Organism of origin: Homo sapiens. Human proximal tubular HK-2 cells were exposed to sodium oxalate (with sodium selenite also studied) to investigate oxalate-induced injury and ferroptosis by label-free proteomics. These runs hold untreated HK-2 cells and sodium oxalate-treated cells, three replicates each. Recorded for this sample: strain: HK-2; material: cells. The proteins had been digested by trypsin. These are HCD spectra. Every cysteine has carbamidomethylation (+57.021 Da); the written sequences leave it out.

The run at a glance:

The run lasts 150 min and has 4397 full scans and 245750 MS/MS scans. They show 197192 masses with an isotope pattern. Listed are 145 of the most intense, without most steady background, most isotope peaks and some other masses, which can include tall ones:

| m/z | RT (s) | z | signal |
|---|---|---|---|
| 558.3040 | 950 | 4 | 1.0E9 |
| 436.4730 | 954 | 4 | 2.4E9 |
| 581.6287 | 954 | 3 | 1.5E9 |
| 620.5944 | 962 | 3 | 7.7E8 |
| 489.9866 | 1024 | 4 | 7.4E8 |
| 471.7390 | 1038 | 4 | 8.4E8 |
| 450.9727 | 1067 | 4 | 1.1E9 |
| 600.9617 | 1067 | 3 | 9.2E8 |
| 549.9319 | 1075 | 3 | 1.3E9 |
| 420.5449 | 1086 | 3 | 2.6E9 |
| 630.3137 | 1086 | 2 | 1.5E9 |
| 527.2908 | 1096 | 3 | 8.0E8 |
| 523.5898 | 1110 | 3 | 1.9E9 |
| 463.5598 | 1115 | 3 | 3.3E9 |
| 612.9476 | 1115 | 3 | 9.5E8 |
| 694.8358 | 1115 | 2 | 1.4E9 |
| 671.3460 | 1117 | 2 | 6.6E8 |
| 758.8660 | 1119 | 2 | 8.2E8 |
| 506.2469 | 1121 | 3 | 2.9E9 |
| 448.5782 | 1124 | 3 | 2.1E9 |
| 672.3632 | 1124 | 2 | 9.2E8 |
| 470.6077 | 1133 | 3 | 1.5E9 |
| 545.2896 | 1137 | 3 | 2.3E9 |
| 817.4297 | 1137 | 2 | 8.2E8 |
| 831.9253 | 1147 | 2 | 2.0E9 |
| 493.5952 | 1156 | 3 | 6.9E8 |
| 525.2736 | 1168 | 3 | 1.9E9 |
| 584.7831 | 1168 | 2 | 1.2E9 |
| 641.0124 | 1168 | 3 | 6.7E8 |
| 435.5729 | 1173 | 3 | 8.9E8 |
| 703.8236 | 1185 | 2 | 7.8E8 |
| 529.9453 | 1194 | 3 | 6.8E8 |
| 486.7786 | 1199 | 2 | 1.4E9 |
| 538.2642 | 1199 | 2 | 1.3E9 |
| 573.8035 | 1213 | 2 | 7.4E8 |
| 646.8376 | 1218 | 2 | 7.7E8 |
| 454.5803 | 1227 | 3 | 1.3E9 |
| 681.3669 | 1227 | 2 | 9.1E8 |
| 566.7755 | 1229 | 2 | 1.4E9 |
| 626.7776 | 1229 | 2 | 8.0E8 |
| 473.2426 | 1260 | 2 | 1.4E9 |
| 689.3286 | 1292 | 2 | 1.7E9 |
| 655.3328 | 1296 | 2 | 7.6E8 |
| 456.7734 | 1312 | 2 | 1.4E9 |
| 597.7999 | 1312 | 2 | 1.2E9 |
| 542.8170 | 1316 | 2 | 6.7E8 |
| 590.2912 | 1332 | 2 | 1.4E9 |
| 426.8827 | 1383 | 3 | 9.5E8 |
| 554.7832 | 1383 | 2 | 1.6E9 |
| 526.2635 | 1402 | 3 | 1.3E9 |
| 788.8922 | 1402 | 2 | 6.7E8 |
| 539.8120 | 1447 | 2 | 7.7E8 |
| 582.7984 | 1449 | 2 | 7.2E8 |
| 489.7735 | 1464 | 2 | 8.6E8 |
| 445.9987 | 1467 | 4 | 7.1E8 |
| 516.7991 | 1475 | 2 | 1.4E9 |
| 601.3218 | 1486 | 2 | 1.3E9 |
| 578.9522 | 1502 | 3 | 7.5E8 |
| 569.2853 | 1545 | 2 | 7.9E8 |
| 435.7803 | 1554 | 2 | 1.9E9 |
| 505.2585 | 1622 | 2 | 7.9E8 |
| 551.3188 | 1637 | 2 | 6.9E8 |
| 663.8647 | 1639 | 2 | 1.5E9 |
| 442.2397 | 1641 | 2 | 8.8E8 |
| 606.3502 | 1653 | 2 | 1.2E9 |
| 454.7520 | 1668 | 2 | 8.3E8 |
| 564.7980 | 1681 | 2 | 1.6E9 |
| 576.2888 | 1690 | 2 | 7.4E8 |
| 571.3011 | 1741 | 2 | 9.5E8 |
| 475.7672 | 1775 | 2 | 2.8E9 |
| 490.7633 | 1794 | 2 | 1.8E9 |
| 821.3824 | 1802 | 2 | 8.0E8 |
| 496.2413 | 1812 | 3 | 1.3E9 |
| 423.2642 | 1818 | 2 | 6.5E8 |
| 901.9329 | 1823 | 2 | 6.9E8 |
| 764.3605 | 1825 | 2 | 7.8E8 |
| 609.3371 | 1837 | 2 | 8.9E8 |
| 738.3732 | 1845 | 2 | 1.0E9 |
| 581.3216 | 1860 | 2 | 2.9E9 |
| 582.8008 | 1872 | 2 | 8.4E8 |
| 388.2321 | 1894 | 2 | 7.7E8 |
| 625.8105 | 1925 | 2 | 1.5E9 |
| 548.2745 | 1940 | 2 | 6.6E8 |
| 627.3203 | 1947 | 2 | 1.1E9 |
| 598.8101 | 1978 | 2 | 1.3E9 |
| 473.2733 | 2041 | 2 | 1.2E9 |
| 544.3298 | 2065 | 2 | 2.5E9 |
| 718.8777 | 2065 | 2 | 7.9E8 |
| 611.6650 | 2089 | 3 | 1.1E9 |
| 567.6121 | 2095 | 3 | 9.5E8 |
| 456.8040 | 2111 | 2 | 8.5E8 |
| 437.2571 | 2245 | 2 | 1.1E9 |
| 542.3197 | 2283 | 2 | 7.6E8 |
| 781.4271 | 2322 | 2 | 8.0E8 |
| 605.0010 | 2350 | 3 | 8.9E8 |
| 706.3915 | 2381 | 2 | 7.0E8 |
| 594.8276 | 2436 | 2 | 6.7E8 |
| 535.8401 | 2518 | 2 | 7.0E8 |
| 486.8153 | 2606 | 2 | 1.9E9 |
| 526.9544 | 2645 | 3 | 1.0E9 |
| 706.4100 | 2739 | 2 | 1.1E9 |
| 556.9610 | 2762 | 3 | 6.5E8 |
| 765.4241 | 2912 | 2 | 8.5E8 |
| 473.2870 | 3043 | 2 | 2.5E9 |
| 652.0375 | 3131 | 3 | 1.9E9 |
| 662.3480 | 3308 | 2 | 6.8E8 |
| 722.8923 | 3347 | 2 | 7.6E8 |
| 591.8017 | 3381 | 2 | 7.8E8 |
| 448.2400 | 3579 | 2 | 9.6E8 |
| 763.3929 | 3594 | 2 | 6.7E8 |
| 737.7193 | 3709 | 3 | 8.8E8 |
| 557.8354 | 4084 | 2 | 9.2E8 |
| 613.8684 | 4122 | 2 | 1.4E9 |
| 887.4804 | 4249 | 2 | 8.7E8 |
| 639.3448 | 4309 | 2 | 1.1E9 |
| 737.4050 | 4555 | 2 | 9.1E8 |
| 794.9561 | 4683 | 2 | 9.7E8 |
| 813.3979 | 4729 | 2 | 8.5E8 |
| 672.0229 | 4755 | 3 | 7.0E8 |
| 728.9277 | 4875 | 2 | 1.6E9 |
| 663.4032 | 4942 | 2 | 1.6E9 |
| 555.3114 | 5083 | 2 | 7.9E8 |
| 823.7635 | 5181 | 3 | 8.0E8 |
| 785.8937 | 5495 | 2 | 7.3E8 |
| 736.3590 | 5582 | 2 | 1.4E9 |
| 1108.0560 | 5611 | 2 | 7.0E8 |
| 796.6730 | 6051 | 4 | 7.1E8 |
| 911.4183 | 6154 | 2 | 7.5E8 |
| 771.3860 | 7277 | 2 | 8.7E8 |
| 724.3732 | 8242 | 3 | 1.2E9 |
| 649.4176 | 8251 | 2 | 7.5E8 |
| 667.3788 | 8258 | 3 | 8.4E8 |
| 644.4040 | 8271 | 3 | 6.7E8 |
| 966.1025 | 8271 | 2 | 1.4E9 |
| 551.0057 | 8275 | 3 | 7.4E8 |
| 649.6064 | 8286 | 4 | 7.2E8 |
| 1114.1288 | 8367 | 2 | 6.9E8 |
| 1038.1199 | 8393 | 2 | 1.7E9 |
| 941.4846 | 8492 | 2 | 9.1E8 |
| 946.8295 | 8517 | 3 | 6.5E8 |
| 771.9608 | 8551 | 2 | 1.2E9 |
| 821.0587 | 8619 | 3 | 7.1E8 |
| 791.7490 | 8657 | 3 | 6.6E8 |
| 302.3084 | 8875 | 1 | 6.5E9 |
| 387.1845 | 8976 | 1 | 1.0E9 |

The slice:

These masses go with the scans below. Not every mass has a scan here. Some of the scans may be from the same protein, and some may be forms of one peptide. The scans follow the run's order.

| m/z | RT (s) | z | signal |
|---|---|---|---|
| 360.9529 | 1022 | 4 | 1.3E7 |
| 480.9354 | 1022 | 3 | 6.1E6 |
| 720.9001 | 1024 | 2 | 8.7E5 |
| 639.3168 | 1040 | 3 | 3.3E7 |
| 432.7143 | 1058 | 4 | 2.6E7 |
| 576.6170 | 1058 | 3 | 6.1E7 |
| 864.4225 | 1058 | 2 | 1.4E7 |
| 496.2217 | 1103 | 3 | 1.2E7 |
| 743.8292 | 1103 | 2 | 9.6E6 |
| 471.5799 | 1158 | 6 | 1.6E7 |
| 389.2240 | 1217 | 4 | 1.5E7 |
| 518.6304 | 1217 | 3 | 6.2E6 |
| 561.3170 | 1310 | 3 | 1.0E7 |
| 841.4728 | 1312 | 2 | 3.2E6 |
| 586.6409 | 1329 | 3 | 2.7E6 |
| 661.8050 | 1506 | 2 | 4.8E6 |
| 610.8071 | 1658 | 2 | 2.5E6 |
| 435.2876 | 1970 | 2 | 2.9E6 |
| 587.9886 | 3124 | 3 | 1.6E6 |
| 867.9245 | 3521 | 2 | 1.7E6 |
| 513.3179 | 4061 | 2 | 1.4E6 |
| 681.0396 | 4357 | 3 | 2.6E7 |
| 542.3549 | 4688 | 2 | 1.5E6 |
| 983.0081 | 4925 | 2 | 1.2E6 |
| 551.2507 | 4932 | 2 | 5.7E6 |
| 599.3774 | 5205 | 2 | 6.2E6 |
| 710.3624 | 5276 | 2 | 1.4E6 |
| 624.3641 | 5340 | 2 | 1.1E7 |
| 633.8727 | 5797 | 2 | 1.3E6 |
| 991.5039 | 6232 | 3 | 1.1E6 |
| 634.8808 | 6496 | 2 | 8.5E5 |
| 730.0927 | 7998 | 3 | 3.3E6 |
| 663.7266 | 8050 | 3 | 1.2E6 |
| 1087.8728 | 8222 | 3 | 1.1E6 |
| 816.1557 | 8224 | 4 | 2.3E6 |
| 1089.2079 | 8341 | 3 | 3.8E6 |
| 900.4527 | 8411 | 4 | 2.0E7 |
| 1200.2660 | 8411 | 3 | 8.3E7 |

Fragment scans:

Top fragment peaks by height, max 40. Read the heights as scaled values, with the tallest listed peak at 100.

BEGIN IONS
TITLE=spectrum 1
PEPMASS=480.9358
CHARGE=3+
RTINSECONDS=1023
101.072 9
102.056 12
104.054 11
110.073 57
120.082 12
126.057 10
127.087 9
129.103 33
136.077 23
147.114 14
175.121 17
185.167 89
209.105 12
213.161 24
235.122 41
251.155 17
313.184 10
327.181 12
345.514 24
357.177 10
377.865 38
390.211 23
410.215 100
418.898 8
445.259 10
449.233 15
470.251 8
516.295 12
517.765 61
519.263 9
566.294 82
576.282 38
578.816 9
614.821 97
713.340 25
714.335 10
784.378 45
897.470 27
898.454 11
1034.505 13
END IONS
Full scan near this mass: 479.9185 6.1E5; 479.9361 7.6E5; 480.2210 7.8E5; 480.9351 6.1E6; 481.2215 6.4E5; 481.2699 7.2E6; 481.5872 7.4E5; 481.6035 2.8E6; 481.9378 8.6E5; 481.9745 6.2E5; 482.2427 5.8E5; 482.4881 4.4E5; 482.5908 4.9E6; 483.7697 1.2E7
Proposed peptide: IVPPHLAHGESGAR
Certainty: 0.99
Other possibilities: none found
Protein: Peptidyl-prolyl cis-trans isomerase FKBP10 (FKBP10, Q96AY3)
Matched peaks: 102.056 imm(E), 110.073 imm(H), 175.121 y1, 185.167 a2, 209.105 internal-AH, 213.161 b2, 235.122 internal-PH, 251.155 internal-HL, 357.177 y7^2, 377.865 y11^3, 390.211 y4, 410.215 y12^3, 445.259 internal-PPHL, 449.233 y9^2, 516.295 internal-PPHLA, 517.765 y10^2, 519.263 y5, 566.294 y11^2, 576.282 y6, 614.821 y12^2, 713.340 y7, 784.378 y8, 897.470 y9, 1034.505 y10

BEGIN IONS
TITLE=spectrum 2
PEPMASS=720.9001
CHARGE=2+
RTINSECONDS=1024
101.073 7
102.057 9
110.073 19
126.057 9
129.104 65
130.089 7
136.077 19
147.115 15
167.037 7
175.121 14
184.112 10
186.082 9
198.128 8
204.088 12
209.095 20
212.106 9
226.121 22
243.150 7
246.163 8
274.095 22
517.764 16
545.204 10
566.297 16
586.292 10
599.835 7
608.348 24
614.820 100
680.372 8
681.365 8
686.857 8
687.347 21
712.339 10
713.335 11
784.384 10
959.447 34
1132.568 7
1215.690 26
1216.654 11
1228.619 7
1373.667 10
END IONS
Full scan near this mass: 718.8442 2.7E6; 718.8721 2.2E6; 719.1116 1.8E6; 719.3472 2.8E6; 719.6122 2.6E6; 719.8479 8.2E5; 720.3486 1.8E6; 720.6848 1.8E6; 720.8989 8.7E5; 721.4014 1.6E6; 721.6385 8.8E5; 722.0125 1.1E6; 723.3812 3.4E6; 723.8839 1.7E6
The same neutral mass as scan 1, in a different charge state and at about the same time. The peaks in common include scan 1's y1, y7, y8, y10^2, y11^2 and y12^2.
Proposed peptide: IVPPHLAHGESGAR
Certainty: 0.90
Other possibilities: none found
Protein: Peptidyl-prolyl cis-trans isomerase FKBP10 (FKBP10, Q96AY3)
Matched peaks: 102.057 imm(E), 110.073 imm(H), 175.121 y1, 246.163 y2, 517.764 y10^2, 566.297 y11^2, 614.820 y12^2, 713.335 y7, 784.384 y8, 1228.619 y12

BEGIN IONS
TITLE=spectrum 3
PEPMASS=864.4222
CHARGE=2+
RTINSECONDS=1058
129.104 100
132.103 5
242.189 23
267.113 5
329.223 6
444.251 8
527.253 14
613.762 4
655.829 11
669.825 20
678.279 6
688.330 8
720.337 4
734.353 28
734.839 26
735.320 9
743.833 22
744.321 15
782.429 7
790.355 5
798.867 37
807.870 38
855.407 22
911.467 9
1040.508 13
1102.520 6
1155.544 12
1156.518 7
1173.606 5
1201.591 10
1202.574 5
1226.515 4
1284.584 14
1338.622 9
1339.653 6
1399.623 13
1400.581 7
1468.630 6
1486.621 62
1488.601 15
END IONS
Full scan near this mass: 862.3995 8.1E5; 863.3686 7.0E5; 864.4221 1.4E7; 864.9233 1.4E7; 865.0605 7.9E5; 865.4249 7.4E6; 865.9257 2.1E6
Proposed peptide: LKSDEDEERVHEEL
Certainty: 0.99
Other possibilities: none found
Protein: Peptidyl-prolyl cis-trans isomerase FKBP10 (FKBP10, Q96AY3)
Matched peaks: 132.103 y1, 242.189 b2, 267.113 internal-HE, 329.223 b3, 444.251 b4, 527.253 y4, 669.825 b11^2, 688.330 b6, 734.353 b12^2, 735.320 y12-NH3^2, 743.833 y12^2, 782.429 y6, 790.355 b13-NH3^2, 798.867 b13^2, 807.870 y13^2, 855.407 precursor-H2O^2, 911.467 y7, 1040.508 y8, 1102.520 b9, 1155.544 y9, 1201.591 b10, 1284.584 y10, 1338.622 b11, 1399.623 y11, 1468.630 y12-H2O, 1486.621 y12

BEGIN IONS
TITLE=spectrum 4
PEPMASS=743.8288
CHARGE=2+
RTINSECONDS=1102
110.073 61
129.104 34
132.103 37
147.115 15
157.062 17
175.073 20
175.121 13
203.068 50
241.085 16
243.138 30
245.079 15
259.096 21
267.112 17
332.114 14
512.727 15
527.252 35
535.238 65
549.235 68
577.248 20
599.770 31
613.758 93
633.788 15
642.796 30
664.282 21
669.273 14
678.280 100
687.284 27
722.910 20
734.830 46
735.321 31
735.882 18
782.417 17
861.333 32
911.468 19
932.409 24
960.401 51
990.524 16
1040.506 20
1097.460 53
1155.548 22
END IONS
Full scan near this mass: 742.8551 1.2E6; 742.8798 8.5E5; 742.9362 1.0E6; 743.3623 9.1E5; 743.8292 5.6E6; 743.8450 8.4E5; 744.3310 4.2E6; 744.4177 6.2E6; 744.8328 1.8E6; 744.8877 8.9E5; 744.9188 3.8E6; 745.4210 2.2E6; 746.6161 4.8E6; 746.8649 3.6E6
Compared with scan 3, this peptide measures about 241.19 Da lighter. Shared peaks include scan 3's y1, y4, y6, y7, y8 and y9. Moved by the same mass, divided by the ion's charge: that scan's b4 to 203.068 (b2 here), b9 to 861.333 (b7 here), b10 to 960.401 (b8 here), b11^2 to 549.235 (b9^2 here), b12^2 to 613.758 (b10^2 here).
Proposed peptide: SDEDEERVHEEL
Certainty: 0.99
Other possibilities: none found
Protein: Peptidyl-prolyl cis-trans isomerase FKBP10 (FKBP10, Q96AY3)
Matched peaks: 110.073 imm(H), 132.103 y1, 175.073 a2, 203.068 b2, 241.085 internal-EE-H2O, 243.138 y2-H2O, 245.079 internal-DE, 259.096 internal-EE, 267.112 internal-HE, 332.114 b3, 527.252 y4, 549.235 b9^2, 613.758 b10^2, 633.788 y10-H2O^2, 642.796 y10^2, 669.273 b11-H2O^2, 678.280 b11^2, 782.417 y6, 861.333 b7, 911.468 y7, 932.409 a8, 960.401 b8, 1040.506 y8, 1097.460 b9, 1155.548 y9

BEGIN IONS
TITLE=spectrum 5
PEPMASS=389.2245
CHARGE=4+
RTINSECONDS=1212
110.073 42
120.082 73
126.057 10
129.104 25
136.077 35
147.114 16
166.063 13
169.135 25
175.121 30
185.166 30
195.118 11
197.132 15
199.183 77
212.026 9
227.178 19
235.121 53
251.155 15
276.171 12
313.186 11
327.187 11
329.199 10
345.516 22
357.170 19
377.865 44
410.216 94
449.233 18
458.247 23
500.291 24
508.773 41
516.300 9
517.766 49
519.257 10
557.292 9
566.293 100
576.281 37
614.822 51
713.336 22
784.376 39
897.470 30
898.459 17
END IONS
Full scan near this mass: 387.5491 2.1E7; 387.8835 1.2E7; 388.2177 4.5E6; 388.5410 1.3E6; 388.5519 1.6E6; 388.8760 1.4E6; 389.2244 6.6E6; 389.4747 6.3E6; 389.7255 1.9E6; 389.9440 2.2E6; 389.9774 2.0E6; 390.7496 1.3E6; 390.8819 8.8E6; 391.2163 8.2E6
Compared with scan 2, this peptide measures about 113.08 Da heavier. Shared peaks include scan 2's y1, y7, y8, y10^2, y11^2 and y12^2.
Proposed peptide: LIVPPHLAHGESGAR
Certainty: 0.99
Other possibilities: none found
Protein: Peptidyl-prolyl cis-trans isomerase FKBP10 (FKBP10, Q96AY3)
Matched peaks: 110.073 imm(H), 169.135 internal-VP-CO, 175.121 y1, 197.132 internal-VP, 199.183 a2, 227.178 b2, 235.121 internal-PH, 251.155 internal-HL, 345.516 y10^3, 357.170 y7^2, 377.865 y11^3, 410.216 y12^3, 449.233 y9^2, 516.300 internal-PPHLA, 517.766 y10^2, 519.257 y5, 557.292 y11-H2O^2, 566.293 y11^2, 576.281 y6, 614.822 y12^2, 713.336 y7, 784.376 y8, 897.470 y9

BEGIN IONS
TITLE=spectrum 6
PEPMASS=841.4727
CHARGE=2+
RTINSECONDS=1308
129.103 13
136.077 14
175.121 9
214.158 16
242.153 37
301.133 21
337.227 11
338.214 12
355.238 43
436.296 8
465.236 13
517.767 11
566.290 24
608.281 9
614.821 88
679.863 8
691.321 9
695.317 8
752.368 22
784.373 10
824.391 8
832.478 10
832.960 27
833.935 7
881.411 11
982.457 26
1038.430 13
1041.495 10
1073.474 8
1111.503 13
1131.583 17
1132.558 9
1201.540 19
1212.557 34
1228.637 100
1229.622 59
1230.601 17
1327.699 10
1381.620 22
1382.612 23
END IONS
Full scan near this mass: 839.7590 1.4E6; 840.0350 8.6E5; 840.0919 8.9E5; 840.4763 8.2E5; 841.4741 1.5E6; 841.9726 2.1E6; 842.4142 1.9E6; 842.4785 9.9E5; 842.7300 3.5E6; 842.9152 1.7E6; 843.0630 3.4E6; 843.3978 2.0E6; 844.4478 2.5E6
Compared with scan 5, the neutral mass is about 128.06 Da heavier. The peaks in common include that scan's y1, y8, y10^2, y11^2 and y12^2. Shifted by that mass: scan 5's b2 to 355.238 (b3 here).
Proposed peptide: QLIVPPHLAHGESGAR
Certainty: 0.90
Other possibilities: none found
Protein: Peptidyl-prolyl cis-trans isomerase FKBP10 (FKBP10, Q96AY3)
Matched peaks: 175.121 y1, 214.158 a2, 242.153 b2, 337.227 b3-H2O, 338.214 b3-NH3, 355.238 b3, 436.296 b4-H2O, 517.767 y10^2, 566.290 y11^2, 614.821 y12^2, 784.373 y8, 832.960 precursor-NH3^2, 1131.583 y11, 1228.637 y12, 1327.699 y13

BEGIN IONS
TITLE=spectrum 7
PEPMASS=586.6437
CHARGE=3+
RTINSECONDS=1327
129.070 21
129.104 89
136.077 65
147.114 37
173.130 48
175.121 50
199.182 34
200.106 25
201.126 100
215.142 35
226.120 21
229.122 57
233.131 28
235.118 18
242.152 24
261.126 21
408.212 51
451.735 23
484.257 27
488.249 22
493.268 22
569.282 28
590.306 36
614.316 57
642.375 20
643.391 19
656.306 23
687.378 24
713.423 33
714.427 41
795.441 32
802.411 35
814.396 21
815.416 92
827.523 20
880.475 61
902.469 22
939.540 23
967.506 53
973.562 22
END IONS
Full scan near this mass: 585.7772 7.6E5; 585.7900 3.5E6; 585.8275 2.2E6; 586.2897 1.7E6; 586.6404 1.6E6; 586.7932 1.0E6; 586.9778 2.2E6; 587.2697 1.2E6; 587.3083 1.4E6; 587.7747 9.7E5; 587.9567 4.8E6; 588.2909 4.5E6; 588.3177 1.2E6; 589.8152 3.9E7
Proposed peptide: GALTSTPYSPTQHLER
Certainty: 0.90
Other possibilities: none found
Protein: CYFIP-related Rac1 interactor B (CYRIB, Q9NUQ9)
Matched peaks: 129.070 b2, 136.077 imm(Y), 175.121 y1, 242.152 b3, 484.257 y8^2, 614.316 y10^2, 880.475 y7, 967.506 y8

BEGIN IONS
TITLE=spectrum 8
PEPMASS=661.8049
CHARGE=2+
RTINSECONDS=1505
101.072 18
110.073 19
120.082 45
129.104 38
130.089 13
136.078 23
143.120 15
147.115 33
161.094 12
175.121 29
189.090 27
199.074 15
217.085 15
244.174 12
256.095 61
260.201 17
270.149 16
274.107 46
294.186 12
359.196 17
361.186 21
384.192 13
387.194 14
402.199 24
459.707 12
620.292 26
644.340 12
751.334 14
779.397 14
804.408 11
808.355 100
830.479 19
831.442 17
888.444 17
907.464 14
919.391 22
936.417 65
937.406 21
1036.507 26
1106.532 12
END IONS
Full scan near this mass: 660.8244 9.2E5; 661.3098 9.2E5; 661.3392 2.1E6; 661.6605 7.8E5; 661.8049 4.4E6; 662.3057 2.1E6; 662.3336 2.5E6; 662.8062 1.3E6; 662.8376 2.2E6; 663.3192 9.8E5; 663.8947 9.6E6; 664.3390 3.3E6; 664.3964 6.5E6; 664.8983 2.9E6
Proposed peptide: DTGLQGMCVGER
Certainty: 0.99
Other possibilities: none found
Protein: Peptidyl-prolyl cis-trans isomerase FKBP10 (FKBP10, Q96AY3)
Matched peaks: 101.072 imm(Q), 175.121 y1, 189.090 a2, 199.074 b2-H2O, 217.085 b2, 256.095 b3-H2O, 274.107 b3, 359.196 a4, 361.186 y3, 387.194 b4, 459.707 y8-H2O^2, 620.292 y5, 751.334 y6, 808.355 y7, 919.391 y8-NH3, 936.417 y8, 1106.532 y10

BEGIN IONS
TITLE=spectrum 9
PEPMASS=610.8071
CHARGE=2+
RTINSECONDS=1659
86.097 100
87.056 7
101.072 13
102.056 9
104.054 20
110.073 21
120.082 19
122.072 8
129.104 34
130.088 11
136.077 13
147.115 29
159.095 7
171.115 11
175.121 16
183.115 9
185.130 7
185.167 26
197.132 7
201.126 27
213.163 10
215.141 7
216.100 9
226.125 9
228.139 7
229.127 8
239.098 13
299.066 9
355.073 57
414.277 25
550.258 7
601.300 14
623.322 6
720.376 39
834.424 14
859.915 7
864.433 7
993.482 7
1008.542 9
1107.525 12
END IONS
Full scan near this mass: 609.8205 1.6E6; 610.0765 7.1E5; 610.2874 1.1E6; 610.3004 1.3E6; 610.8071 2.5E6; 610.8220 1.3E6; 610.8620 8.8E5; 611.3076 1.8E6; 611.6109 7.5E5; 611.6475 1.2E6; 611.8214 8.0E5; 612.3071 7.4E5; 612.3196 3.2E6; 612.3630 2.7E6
Proposed peptide: IGSENPSDVFR
Certainty: 0.99
Other possibilities: none found
Protein: Ubiquitin carboxyl-terminal hydrolase 13 (USP13, Q92995)
Matched peaks: 86.097 imm(L/I), 87.056 imm(N), 102.056 imm(E), 120.082 imm(F), 171.115 b2, 175.121 y1, 623.322 y5, 720.376 y6, 834.424 y7, 1107.525 y10

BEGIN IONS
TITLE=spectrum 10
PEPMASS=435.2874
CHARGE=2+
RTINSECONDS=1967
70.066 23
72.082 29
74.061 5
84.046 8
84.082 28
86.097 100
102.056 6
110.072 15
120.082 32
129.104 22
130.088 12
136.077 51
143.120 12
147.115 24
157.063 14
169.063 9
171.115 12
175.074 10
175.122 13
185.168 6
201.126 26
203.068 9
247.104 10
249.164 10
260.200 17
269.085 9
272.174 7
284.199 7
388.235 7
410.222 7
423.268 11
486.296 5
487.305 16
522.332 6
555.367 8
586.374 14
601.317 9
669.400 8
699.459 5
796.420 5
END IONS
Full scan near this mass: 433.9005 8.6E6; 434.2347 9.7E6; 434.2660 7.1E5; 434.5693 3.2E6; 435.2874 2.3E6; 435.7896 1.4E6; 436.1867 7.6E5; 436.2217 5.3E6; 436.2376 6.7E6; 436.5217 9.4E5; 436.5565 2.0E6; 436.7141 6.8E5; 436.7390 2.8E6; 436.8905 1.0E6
Proposed peptide: VAIVVGVGR
Certainty: 0.85
Other possibilities: none found
Protein: Peptidyl-prolyl cis-trans isomerase FKBP10 (FKBP10, Q96AY3)
Matched peaks: 72.082 imm(V), 86.097 imm(L/I), 143.120 a2, 171.115 b2, 175.122 y1, 284.199 b3, 388.235 y4, 487.305 y5, 586.374 y6, 699.459 y7

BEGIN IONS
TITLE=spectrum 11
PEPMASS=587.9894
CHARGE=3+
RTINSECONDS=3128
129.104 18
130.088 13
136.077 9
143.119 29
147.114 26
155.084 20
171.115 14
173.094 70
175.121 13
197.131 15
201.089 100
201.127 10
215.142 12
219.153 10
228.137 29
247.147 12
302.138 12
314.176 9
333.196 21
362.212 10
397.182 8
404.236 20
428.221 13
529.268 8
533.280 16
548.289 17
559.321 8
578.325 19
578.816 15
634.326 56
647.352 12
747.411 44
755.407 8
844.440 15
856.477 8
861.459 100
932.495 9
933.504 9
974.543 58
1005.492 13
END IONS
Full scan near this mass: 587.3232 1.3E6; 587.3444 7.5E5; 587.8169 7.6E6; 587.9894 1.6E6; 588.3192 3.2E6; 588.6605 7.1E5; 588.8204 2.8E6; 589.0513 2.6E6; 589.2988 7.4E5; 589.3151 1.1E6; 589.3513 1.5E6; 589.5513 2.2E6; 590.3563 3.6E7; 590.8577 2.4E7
Proposed peptide: GIVFVIQSQSNSFHAK
Certainty: 0.40
Other possibilities: none found
Protein: Beta-1,3-glucosyltransferase (B3GLCT, Q6Y288), if the peptide is right
Matched peaks: 129.104 y1-H2O, 130.088 y1-NH3, 143.119 a2, 147.114 y1, 171.115 b2, 201.127 y2-NH3, 844.440 y15-NH3^2, 1005.492 y9

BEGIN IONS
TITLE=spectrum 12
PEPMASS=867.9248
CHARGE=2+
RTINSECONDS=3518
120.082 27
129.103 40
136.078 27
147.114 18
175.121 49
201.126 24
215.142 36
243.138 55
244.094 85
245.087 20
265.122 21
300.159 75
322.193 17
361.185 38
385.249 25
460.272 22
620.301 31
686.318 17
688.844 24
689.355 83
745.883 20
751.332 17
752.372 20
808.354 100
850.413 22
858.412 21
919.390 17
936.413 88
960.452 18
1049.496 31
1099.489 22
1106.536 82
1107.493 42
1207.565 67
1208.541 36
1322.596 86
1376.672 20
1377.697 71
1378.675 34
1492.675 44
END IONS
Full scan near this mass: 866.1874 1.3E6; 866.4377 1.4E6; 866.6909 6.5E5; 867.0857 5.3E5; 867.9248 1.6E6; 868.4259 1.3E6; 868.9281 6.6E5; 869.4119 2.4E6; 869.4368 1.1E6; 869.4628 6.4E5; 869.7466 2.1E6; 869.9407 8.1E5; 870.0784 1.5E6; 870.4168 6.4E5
Relative to scan 8, this peptide measures about 412.24 Da heavier. Recurring here: that scan's y1, y3, y6, y7, y8 and y10.
Proposed peptide: IEGLDTGLQGMCVGER
Certainty: 0.99
Other possibilities: none found
Protein: Peptidyl-prolyl cis-trans isomerase FKBP10 (FKBP10, Q96AY3)
Matched peaks: 175.121 y1, 215.142 a2, 243.138 b2, 300.159 b3, 361.185 y3, 751.332 y6, 808.354 y7, 919.390 y8-NH3, 936.413 y8, 1049.496 y9, 1106.536 y10, 1207.565 y11, 1322.596 y12

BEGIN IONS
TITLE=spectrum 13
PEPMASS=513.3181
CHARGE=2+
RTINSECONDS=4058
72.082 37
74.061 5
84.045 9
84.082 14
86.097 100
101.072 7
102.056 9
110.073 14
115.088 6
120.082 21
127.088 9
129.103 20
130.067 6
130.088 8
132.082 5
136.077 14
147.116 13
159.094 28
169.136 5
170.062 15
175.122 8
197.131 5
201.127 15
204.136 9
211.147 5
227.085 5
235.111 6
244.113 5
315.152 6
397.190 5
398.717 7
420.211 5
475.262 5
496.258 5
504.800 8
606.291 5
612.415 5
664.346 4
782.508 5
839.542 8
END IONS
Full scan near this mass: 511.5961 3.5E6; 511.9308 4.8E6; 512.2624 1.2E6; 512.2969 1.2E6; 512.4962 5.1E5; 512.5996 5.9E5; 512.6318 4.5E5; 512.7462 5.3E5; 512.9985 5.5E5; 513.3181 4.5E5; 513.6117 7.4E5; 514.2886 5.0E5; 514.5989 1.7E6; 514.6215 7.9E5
Proposed peptide: WGAVVPLVGK
Certainty: 0.95
Other possibilities: none found
Protein: CYFIP-related Rac1 interactor B (CYRIB, Q9NUQ9)
Matched peaks: 72.082 imm(V), 84.082 imm(K-NH3), 86.097 imm(L/I), 129.103 y1-H2O, 130.088 y1-NH3, 147.116 y1, 159.094 imm(W), 169.136 internal-VP-CO, 197.131 internal-VP, 204.136 y2, 211.147 internal-PL, 244.113 b2, 315.152 b3, 504.800 precursor-NH3^2, 612.415 y6, 839.542 y9

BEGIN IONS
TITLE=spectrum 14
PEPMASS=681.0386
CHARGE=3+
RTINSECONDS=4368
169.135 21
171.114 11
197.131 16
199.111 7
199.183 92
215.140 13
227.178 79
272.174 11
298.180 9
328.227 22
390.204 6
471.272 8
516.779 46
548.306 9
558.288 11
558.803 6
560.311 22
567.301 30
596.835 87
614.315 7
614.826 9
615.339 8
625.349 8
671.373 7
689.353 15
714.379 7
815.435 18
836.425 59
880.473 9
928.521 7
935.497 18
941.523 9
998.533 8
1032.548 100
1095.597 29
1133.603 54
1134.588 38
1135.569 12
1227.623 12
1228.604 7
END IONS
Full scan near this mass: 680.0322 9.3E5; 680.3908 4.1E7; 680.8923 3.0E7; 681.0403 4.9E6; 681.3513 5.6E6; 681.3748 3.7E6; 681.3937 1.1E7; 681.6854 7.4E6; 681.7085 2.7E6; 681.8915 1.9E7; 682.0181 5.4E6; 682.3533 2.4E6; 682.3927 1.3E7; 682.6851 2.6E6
Proposed peptide: GLLGALTSTPYSPTQHLER
Certainty: 0.60
Other possibilities: none found
Protein: CYFIP-related Rac1 interactor B (CYRIB, Q9NUQ9), if the peptide is right
Matched peaks: 171.114 b2, 614.315 y10^2, 880.473 y7, 1227.623 y10

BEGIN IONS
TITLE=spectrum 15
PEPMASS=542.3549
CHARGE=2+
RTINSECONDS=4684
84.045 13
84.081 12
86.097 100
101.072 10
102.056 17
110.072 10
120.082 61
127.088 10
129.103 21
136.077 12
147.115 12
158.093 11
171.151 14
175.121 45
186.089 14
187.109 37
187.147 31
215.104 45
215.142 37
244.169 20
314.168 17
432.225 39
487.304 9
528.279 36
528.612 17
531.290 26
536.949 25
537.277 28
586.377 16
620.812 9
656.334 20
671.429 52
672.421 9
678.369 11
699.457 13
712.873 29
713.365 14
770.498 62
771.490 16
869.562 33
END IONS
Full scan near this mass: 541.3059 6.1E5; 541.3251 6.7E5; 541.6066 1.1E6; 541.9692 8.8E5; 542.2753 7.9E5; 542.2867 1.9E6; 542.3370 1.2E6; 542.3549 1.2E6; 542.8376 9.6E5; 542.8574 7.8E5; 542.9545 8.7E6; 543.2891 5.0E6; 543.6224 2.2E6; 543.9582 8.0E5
Compared with scan 10, the neutral mass is about 214.14 Da heavier. Shared peaks include scan 10's y1, y5, y6 and y7.
Proposed peptide: TLVAIVVGVGR
Certainty: 0.99
Other possibilities: none found
Protein: Peptidyl-prolyl cis-trans isomerase FKBP10 (FKBP10, Q96AY3)
Matched peaks: 86.097 imm(L/I), 158.093 y1-NH3, 175.121 y1, 187.147 a2, 215.142 b2, 487.304 y5, 586.377 y6, 699.457 y7, 770.498 y8, 869.562 y9

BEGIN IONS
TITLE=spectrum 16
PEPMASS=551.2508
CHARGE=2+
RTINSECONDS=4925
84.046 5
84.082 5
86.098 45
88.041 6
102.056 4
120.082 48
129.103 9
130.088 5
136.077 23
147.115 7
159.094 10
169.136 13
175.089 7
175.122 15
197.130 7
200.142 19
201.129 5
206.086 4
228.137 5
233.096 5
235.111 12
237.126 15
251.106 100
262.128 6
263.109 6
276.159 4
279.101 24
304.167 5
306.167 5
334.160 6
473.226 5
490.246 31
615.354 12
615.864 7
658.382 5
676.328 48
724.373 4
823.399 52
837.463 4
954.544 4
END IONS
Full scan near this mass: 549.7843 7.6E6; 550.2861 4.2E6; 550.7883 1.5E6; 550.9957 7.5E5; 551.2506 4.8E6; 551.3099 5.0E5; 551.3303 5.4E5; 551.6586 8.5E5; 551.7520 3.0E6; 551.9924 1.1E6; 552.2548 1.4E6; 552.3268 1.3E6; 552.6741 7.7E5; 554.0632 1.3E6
Proposed peptide: DYFWWER
Certainty: 0.99
Other possibilities: none found
Protein: Ceramide synthase 2 (CERS2, Q96G23)
Matched peaks: 84.046 imm(E-H2O), 88.041 a1, 102.056 imm(E), 120.082 imm(F), 136.077 imm(Y), 159.094 imm(W), 175.122 y1, 251.106 a2, 279.101 b2, 304.167 y2, 306.167 internal-FW-CO, 334.160 internal-FW, 490.246 y3, 676.328 y4, 823.399 y5

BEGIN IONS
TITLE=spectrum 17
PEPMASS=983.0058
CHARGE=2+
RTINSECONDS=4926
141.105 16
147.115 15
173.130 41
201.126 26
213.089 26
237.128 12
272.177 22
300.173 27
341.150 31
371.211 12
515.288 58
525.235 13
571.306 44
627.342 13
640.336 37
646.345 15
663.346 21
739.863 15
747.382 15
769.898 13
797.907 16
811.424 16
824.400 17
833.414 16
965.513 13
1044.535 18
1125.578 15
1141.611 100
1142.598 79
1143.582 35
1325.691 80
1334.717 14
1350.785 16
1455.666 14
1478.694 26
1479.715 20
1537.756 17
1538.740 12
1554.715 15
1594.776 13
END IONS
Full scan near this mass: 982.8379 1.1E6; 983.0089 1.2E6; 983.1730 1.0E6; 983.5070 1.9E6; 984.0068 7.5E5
Proposed peptide: LWAGPDPSPPSLTMPAEAK
Certainty: 0.99
Other possibilities: none found
Protein: Zinc finger protein 462 (ZNF462, Q96JM2)
Matched peaks: 147.115 y1, 201.126 y2-NH3, 213.089 internal-PD, 272.177 a2, 300.173 b2, 341.150 internal-AGPD, 371.211 b3, 515.288 y5, 571.306 y11^2, 663.346 y13^2, 747.382 y7, 797.907 y16^2, 824.400 b8, 833.414 y17^2, 1044.535 y10, 1141.611 y11, 1325.691 y13, 1537.756 y15, 1594.776 y16

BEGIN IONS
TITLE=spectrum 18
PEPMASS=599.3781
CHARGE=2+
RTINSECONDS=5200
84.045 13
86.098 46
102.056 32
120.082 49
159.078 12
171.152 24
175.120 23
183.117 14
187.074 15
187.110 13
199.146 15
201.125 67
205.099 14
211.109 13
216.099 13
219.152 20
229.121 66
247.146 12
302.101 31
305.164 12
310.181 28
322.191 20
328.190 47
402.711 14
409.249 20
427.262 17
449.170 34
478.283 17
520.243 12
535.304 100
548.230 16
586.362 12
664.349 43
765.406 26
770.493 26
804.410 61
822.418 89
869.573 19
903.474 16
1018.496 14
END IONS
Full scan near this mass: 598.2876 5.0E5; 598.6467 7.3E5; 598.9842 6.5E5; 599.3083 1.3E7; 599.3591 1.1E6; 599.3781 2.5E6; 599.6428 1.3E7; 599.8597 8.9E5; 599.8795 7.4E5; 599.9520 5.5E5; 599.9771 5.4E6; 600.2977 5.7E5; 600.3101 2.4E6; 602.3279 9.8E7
Against scan 15, this peptide measures about 114.05 Da heavier. Recurring here: scan 15's y1, y8 and y9.
Proposed peptide: NTLVAIVVGVGR
Certainty: 0.90
Other possibilities: none found
Protein: Peptidyl-prolyl cis-trans isomerase FKBP10 (FKBP10, Q96AY3)
Matched peaks: 86.098 imm(L/I), 175.120 y1, 216.099 b2, 586.362 y6, 770.493 y8, 869.573 y9

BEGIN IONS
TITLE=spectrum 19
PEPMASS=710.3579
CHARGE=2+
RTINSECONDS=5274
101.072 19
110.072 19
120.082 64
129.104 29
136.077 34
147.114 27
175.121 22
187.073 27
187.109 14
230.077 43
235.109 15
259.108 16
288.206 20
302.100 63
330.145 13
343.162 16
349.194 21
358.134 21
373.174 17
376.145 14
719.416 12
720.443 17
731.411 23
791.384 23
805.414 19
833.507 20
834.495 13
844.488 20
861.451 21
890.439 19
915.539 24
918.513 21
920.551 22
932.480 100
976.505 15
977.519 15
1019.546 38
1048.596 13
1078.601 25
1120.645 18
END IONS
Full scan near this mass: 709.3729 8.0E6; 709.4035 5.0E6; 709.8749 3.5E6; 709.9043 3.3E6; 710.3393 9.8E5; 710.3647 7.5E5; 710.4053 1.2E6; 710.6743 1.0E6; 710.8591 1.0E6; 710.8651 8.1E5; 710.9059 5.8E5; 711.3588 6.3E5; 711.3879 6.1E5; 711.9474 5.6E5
Proposed peptide: ADDVTLDDLIMAK
Certainty: 0.90
Other possibilities: none found
Protein: 26S proteasome regulatory subunit 4 (PSMC1, P62191)
Matched peaks: 129.104 y1-H2O, 147.114 y1, 187.073 b2, 302.100 b3, 349.194 y3, 805.414 y7, 918.513 y8, 1019.546 y9

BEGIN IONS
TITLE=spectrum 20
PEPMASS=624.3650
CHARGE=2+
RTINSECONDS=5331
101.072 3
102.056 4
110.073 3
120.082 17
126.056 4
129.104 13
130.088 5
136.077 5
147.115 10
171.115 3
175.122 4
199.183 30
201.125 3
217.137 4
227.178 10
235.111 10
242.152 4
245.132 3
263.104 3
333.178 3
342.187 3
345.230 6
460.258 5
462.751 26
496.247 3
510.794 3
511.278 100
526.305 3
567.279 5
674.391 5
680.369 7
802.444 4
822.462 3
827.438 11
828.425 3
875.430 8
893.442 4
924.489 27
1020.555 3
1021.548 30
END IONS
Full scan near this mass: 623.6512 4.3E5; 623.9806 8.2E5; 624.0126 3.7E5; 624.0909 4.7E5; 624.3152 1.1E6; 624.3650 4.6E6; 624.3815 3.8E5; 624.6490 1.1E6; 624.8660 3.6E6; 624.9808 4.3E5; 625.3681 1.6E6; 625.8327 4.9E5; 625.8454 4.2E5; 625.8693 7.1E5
Proposed peptide: IIPPFLAYGEK
Certainty: 0.99
Other possibilities: none found
Protein: Peptidyl-prolyl cis-trans isomerase FKBP10 (FKBP10, Q96AY3)
Matched peaks: 102.056 imm(E), 120.082 imm(F), 129.104 y1-H2O, 130.088 y1-NH3, 136.077 imm(Y), 147.115 y1, 199.183 a2, 217.137 internal-PF-CO, 227.178 b2, 235.111 internal-AY, 245.132 internal-PF, 333.178 y3, 342.187 internal-PPF, 462.751 y8^2, 496.247 y4, 511.278 y9^2, 526.305 internal-PPFLA, 567.279 y5, 680.369 y6, 827.438 y7, 924.489 y8, 1021.548 y9

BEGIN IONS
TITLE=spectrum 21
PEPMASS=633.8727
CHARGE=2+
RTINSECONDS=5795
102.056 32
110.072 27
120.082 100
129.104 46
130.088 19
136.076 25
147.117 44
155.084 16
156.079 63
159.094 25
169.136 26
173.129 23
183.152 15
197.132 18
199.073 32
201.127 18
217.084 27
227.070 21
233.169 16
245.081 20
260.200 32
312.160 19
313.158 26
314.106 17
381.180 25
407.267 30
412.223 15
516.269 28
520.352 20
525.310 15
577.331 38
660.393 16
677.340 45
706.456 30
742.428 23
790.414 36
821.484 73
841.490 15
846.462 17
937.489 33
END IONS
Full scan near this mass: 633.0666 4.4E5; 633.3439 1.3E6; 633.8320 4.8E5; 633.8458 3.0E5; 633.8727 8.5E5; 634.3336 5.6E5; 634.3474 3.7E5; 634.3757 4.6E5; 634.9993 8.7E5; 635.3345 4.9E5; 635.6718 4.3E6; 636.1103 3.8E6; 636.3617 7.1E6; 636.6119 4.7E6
Proposed peptide: IPGSAVLIFNVH
Certainty: 0.60
Other possibilities: none found
Protein: Peptidyl-prolyl cis-trans isomerase FKBP10 (FKBP10, Q96AY3), if the peptide is right
Matched peaks: 110.072 imm(H), 120.082 imm(F), 156.079 y1, 183.152 a2, 412.223 internal-PGSAV, 516.269 y4, 525.310 b6, 577.331 y11^2, 742.428 y6, 841.490 y7

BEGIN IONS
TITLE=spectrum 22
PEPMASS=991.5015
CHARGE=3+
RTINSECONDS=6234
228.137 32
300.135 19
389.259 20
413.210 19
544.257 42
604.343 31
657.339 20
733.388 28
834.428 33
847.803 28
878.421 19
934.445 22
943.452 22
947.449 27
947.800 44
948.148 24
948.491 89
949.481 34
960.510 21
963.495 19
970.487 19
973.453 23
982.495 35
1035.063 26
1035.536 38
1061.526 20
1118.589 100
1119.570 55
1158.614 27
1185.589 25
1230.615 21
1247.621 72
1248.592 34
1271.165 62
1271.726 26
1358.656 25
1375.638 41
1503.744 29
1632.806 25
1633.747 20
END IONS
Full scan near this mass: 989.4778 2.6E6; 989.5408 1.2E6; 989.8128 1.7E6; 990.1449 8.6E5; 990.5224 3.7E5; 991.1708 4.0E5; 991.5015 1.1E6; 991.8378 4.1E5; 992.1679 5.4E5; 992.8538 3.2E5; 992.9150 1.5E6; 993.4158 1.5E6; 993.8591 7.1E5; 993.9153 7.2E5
Proposed peptide: INNAMIFSSYVVEQQEGLNTESQTLR via the M+1 peak
Certainty: 0.90
Other possibilities: none found
Protein: Zinc finger protein 462 (ZNF462, Q96JM2)
Matched peaks: 228.137 b2, 413.210 b4, 544.257 b5, 604.343 y5, 657.339 b6, 733.388 y6, 834.428 y7, 948.491 y8, 1118.589 y10, 1230.615 y11-NH3, 1247.621 y11, 1358.656 y12-NH3, 1503.744 y13, 1632.806 y14

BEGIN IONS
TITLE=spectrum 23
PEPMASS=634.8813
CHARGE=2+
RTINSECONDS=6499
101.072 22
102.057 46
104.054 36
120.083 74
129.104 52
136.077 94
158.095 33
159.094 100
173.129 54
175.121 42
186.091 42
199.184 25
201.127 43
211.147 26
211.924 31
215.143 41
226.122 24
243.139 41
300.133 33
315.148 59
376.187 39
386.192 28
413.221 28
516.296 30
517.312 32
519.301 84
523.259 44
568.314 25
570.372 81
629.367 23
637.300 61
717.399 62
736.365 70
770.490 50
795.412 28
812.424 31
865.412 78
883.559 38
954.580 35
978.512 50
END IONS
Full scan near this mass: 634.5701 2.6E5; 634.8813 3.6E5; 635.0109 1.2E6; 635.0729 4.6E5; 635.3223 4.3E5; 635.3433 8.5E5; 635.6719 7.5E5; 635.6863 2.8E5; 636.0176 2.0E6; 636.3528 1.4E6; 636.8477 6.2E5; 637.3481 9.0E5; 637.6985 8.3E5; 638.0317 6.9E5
Proposed peptide: AGWALSIPLVNK
Certainty: 0.80
Other possibilities: none found
Protein: Beta-1,3-glucosyltransferase (B3GLCT, Q6Y288), if the peptide is right
Matched peaks: 101.072 a2, 129.104 y1-H2O, 159.094 imm(W), 315.148 b3, 386.192 b4, 570.372 y5, 770.490 y7, 883.559 y8, 954.580 y9

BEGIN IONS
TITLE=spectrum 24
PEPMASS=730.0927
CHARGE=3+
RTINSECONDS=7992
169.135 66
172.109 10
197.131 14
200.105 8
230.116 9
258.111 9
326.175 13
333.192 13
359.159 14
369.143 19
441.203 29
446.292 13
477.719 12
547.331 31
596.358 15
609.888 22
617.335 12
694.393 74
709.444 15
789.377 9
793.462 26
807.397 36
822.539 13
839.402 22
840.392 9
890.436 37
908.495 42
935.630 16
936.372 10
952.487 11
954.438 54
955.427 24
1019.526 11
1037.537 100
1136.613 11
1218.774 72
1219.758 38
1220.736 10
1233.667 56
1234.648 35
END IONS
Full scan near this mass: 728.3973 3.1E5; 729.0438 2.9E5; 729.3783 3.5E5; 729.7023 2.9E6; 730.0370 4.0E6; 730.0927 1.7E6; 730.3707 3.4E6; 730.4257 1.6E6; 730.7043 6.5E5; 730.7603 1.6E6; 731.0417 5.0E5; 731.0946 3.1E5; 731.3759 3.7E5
Proposed peptide: QAADLTQELPSVLLLHQLAK
Certainty: 0.60
Other possibilities: none found
Protein: Beta-1,3-glucosyltransferase (B3GLCT, Q6Y288), if the peptide is right
Matched peaks: 172.109 a2, 200.105 b2, 369.143 b4-NH3, 596.358 y5, 609.888 y11^2, 709.444 y6, 839.402 b8-H2O, 952.487 b9-H2O, 1218.774 y11

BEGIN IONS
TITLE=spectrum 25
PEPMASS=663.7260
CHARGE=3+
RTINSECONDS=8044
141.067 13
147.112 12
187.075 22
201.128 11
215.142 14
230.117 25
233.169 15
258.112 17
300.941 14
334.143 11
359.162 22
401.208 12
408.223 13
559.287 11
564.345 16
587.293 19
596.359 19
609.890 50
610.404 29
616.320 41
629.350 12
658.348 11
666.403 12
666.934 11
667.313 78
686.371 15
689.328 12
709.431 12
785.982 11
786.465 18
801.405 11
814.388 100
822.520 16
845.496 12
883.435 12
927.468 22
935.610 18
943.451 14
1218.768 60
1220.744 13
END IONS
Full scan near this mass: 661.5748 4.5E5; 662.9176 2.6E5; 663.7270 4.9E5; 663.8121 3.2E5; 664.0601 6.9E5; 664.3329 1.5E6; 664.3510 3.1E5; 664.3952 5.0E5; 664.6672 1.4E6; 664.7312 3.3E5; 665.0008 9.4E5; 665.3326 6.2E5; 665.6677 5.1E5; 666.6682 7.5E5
Proposed peptide: ADLTQELPSVLLLHQLAK
Certainty: 0.99
Other possibilities: none found
Protein: Beta-1,3-glucosyltransferase (B3GLCT, Q6Y288)
Matched peaks: 147.112 y1, 187.075 b2, 201.128 y2-NH3, 359.162 internal-TQE, 401.208 b4, 596.359 y5, 609.890 y11^2, 709.431 y6, 785.982 y14-H2O^2, 786.465 y14-NH3^2, 822.520 y7, 845.496 y15^2, 935.610 y8, 1218.768 y11

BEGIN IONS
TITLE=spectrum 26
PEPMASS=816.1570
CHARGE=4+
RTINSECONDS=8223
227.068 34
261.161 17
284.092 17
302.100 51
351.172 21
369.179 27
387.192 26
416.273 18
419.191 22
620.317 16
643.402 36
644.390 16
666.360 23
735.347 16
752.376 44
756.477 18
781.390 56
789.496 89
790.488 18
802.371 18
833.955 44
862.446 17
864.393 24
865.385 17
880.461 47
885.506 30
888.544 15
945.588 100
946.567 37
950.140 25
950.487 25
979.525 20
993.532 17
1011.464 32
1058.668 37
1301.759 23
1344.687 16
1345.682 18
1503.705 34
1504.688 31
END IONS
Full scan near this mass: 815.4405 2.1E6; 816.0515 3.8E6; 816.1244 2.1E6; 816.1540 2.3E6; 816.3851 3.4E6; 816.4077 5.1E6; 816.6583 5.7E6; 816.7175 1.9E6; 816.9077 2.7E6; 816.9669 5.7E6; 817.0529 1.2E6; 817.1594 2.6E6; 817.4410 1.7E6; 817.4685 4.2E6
Proposed peptide: EDGLPTGYLFVWHKDPPANLFEDMDLNK
Certainty: 0.90
Other possibilities: none found
Protein: Peptidyl-prolyl cis-trans isomerase FKBP10 (FKBP10, Q96AY3)
Matched peaks: 227.068 b2-H2O, 261.161 y2, 284.092 b3-H2O, 302.100 b3, 620.317 y5, 735.347 y6, 752.376 y13^2, 864.393 y7, 1011.464 y8

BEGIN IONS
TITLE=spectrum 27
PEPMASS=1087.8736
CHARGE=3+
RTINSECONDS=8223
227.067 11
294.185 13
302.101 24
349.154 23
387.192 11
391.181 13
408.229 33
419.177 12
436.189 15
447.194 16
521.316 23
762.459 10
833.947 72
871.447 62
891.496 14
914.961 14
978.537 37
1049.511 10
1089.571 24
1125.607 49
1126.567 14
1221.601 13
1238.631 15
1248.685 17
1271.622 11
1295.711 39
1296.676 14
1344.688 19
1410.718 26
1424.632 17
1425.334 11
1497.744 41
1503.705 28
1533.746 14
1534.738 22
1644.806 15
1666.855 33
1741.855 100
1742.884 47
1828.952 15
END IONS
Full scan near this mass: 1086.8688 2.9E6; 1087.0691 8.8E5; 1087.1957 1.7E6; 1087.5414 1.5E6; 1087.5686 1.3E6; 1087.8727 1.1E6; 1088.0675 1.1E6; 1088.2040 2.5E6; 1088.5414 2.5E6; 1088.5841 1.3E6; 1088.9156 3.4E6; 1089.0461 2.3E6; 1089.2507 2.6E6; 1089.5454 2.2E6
Proposed peptide: EDGLPTGYLFVWHKDPPANLFEDMDLNK
Certainty: 0.60
Other possibilities: none found
Protein: Peptidyl-prolyl cis-trans isomerase FKBP10 (FKBP10, Q96AY3), if the peptide is right
Matched peaks: 227.067 b2-H2O, 302.101 b3, 1497.744 b13-H2O, 1503.705 y13, 1741.855 b15-NH3

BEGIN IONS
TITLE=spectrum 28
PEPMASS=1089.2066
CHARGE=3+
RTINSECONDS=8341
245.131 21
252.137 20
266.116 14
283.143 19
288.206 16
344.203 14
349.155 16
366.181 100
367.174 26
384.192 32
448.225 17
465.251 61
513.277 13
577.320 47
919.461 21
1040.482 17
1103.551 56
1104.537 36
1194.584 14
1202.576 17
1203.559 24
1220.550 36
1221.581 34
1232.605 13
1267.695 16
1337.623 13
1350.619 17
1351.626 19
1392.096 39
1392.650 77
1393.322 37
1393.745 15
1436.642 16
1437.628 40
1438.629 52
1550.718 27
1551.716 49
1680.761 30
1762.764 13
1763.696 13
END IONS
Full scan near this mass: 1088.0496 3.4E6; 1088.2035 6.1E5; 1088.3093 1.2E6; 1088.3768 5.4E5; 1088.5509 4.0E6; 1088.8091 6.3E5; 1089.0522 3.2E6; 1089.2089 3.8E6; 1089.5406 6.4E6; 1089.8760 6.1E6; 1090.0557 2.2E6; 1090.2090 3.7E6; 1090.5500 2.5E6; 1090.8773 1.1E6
Proposed peptide: NPATVPFVPISGWHGDNMLEPSPNMPWFK
Certainty: 0.90
Other possibilities: none found
Protein: Elongation factor 1-alpha 2 (EEF1A2, Q05639)
Matched peaks: 266.116 b3-NH3, 283.143 b3, 344.203 internal-VPF, 366.181 b4-H2O, 384.192 b4, 465.251 b5-H2O, 577.320 y4, 919.461 y7, 1103.551 y9

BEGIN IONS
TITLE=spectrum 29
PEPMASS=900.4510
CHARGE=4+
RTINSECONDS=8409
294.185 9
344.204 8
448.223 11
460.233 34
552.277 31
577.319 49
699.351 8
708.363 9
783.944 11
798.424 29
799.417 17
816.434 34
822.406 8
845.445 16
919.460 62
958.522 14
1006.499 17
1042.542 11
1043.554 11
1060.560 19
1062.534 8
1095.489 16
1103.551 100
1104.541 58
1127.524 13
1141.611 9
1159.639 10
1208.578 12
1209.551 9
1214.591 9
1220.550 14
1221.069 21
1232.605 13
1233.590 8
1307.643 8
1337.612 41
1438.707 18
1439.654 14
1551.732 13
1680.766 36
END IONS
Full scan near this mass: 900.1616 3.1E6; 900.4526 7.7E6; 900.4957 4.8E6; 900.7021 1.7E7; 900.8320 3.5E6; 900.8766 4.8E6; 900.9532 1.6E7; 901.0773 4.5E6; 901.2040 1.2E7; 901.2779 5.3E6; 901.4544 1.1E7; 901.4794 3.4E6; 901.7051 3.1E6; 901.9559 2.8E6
Against scan 28, the neutral mass is about 333.18 Da heavier. Shared peaks include that scan's y4, y7 and y9.
Proposed peptide: IGYNPATVPFVPISGWHGDNMLEPSPNMPWFK
Certainty: 0.90
Other possibilities: none found
Protein: Elongation factor 1-alpha 2 (EEF1A2, Q05639)
Matched peaks: 294.185 y2, 448.223 b4, 460.233 y7^2, 552.277 y9^2, 577.319 y4, 699.351 b7-H2O, 708.363 y5, 798.424 b8-H2O, 799.417 b8-NH3, 816.434 b8, 822.406 y6, 919.460 y7, 1006.499 y8, 1042.542 b10-H2O, 1043.554 b10-H2O iso1, 1060.560 b10, 1103.551 y9, 1141.611 b11-H2O, 1159.639 b11, 1214.591 y10-H2O, 1232.605 y10, 1551.732 b29-NH3^2

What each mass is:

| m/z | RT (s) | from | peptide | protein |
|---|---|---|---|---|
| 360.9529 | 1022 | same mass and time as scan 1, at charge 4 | IVPPHLAHGESGAR | FKBP10 |
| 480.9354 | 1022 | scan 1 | IVPPHLAHGESGAR | FKBP10 |
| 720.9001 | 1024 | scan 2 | IVPPHLAHGESGAR | FKBP10 |
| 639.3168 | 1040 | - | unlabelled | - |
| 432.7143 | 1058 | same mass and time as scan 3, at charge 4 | LKSDEDEERVHEEL | FKBP10 |
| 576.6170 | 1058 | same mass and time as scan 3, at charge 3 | LKSDEDEERVHEEL | FKBP10 |
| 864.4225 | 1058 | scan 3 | LKSDEDEERVHEEL | FKBP10 |
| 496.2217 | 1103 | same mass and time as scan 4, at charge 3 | SDEDEERVHEEL | FKBP10 |
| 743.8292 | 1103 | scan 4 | SDEDEERVHEEL | FKBP10 |
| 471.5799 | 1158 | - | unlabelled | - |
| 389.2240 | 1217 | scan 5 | LIVPPHLAHGESGAR | FKBP10 |
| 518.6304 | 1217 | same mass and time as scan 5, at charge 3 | LIVPPHLAHGESGAR | FKBP10 |
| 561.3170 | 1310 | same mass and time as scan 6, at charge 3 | QLIVPPHLAHGESGAR | FKBP10 |
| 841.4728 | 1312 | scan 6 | QLIVPPHLAHGESGAR | FKBP10 |
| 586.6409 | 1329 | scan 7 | GALTSTPYSPTQHLER | CYRIB |
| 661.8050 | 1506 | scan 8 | DTGLQGMCVGER | FKBP10 |
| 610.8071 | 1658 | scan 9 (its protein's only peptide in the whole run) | IGSENPSDVFR | USP13 (rests on one peptide) |
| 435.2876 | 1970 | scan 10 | VAIVVGVGR | FKBP10 |
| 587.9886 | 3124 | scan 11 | GIVFVIQSQSNSFHAK (only a guess) | B3GLCT, if the peptide is right |
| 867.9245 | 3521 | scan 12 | IEGLDTGLQGMCVGER | FKBP10 |
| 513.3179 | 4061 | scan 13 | WGAVVPLVGK | CYRIB |
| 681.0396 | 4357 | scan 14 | GLLGALTSTPYSPTQHLER (uncertain) | CYRIB, if the peptide is right |
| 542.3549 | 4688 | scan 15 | TLVAIVVGVGR | FKBP10 |
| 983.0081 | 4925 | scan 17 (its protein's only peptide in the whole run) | LWAGPDPSPPSLTMPAEAK | ZNF462 (rests on one peptide) |
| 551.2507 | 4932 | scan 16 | DYFWWER | CERS2 |
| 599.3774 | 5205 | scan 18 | NTLVAIVVGVGR | FKBP10 |
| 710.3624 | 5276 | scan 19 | ADDVTLDDLIMAK | PSMC1 |
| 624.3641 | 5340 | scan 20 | IIPPFLAYGEK | FKBP10 |
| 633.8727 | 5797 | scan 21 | IPGSAVLIFNVH (uncertain) | FKBP10, if the peptide is right |
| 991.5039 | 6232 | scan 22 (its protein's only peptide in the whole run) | INNAMIFSSYVVEQQEGLNTESQTLR via the M+1 peak | ZNF462 (rests on one peptide) |
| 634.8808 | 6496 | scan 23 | AGWALSIPLVNK (uncertain) | B3GLCT, if the peptide is right |
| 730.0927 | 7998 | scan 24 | QAADLTQELPSVLLLHQLAK (uncertain) | B3GLCT, if the peptide is right |
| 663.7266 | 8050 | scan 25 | ADLTQELPSVLLLHQLAK | B3GLCT |
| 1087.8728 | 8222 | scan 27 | EDGLPTGYLFVWHKDPPANLFEDMDLNK (uncertain) | FKBP10, if the peptide is right |
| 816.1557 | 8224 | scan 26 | EDGLPTGYLFVWHKDPPANLFEDMDLNK | FKBP10 |
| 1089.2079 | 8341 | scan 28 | NPATVPFVPISGWHGDNMLEPSPNMPWFK | EEF1A2 |
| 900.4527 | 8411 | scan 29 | IGYNPATVPFVPISGWHGDNMLEPSPNMPWFK | EEF1A2 |
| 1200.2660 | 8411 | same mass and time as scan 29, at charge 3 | IGYNPATVPFVPISGWHGDNMLEPSPNMPWFK | EEF1A2 |

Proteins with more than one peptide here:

- Scans 1, 2, 3, 4, 5, 6, 8, 10, 12, 15, 18, 20 and 26: 12 peptides of Peptidyl-prolyl cis-trans isomerase FKBP10 (FKBP10, Q96AY3). These scans cover residues 86-97, 230-240, 436-451, 453-468, 486-513 and 569-582 of its 582 residues. Scans 21 and 27 may belong here too.
- Scans 7 and 13: 2 peptides of CYFIP-related Rac1 interactor B (CYRIB, Q9NUQ9). These scans cover residues 80-89 and 109-124 of its 324 residues. Scan 14 may belong here too.
- Scans 17 and 22: 2 peptides of Zinc finger protein 462 (ZNF462, Q96JM2). These scans cover residues 953-978 and 1349-1367 of its 2506 residues.
- Scans 28 and 29: 2 peptides of Elongation factor 1-alpha 2 (EEF1A2, Q05639). These scans cover residues 181-212 of its 463 residues.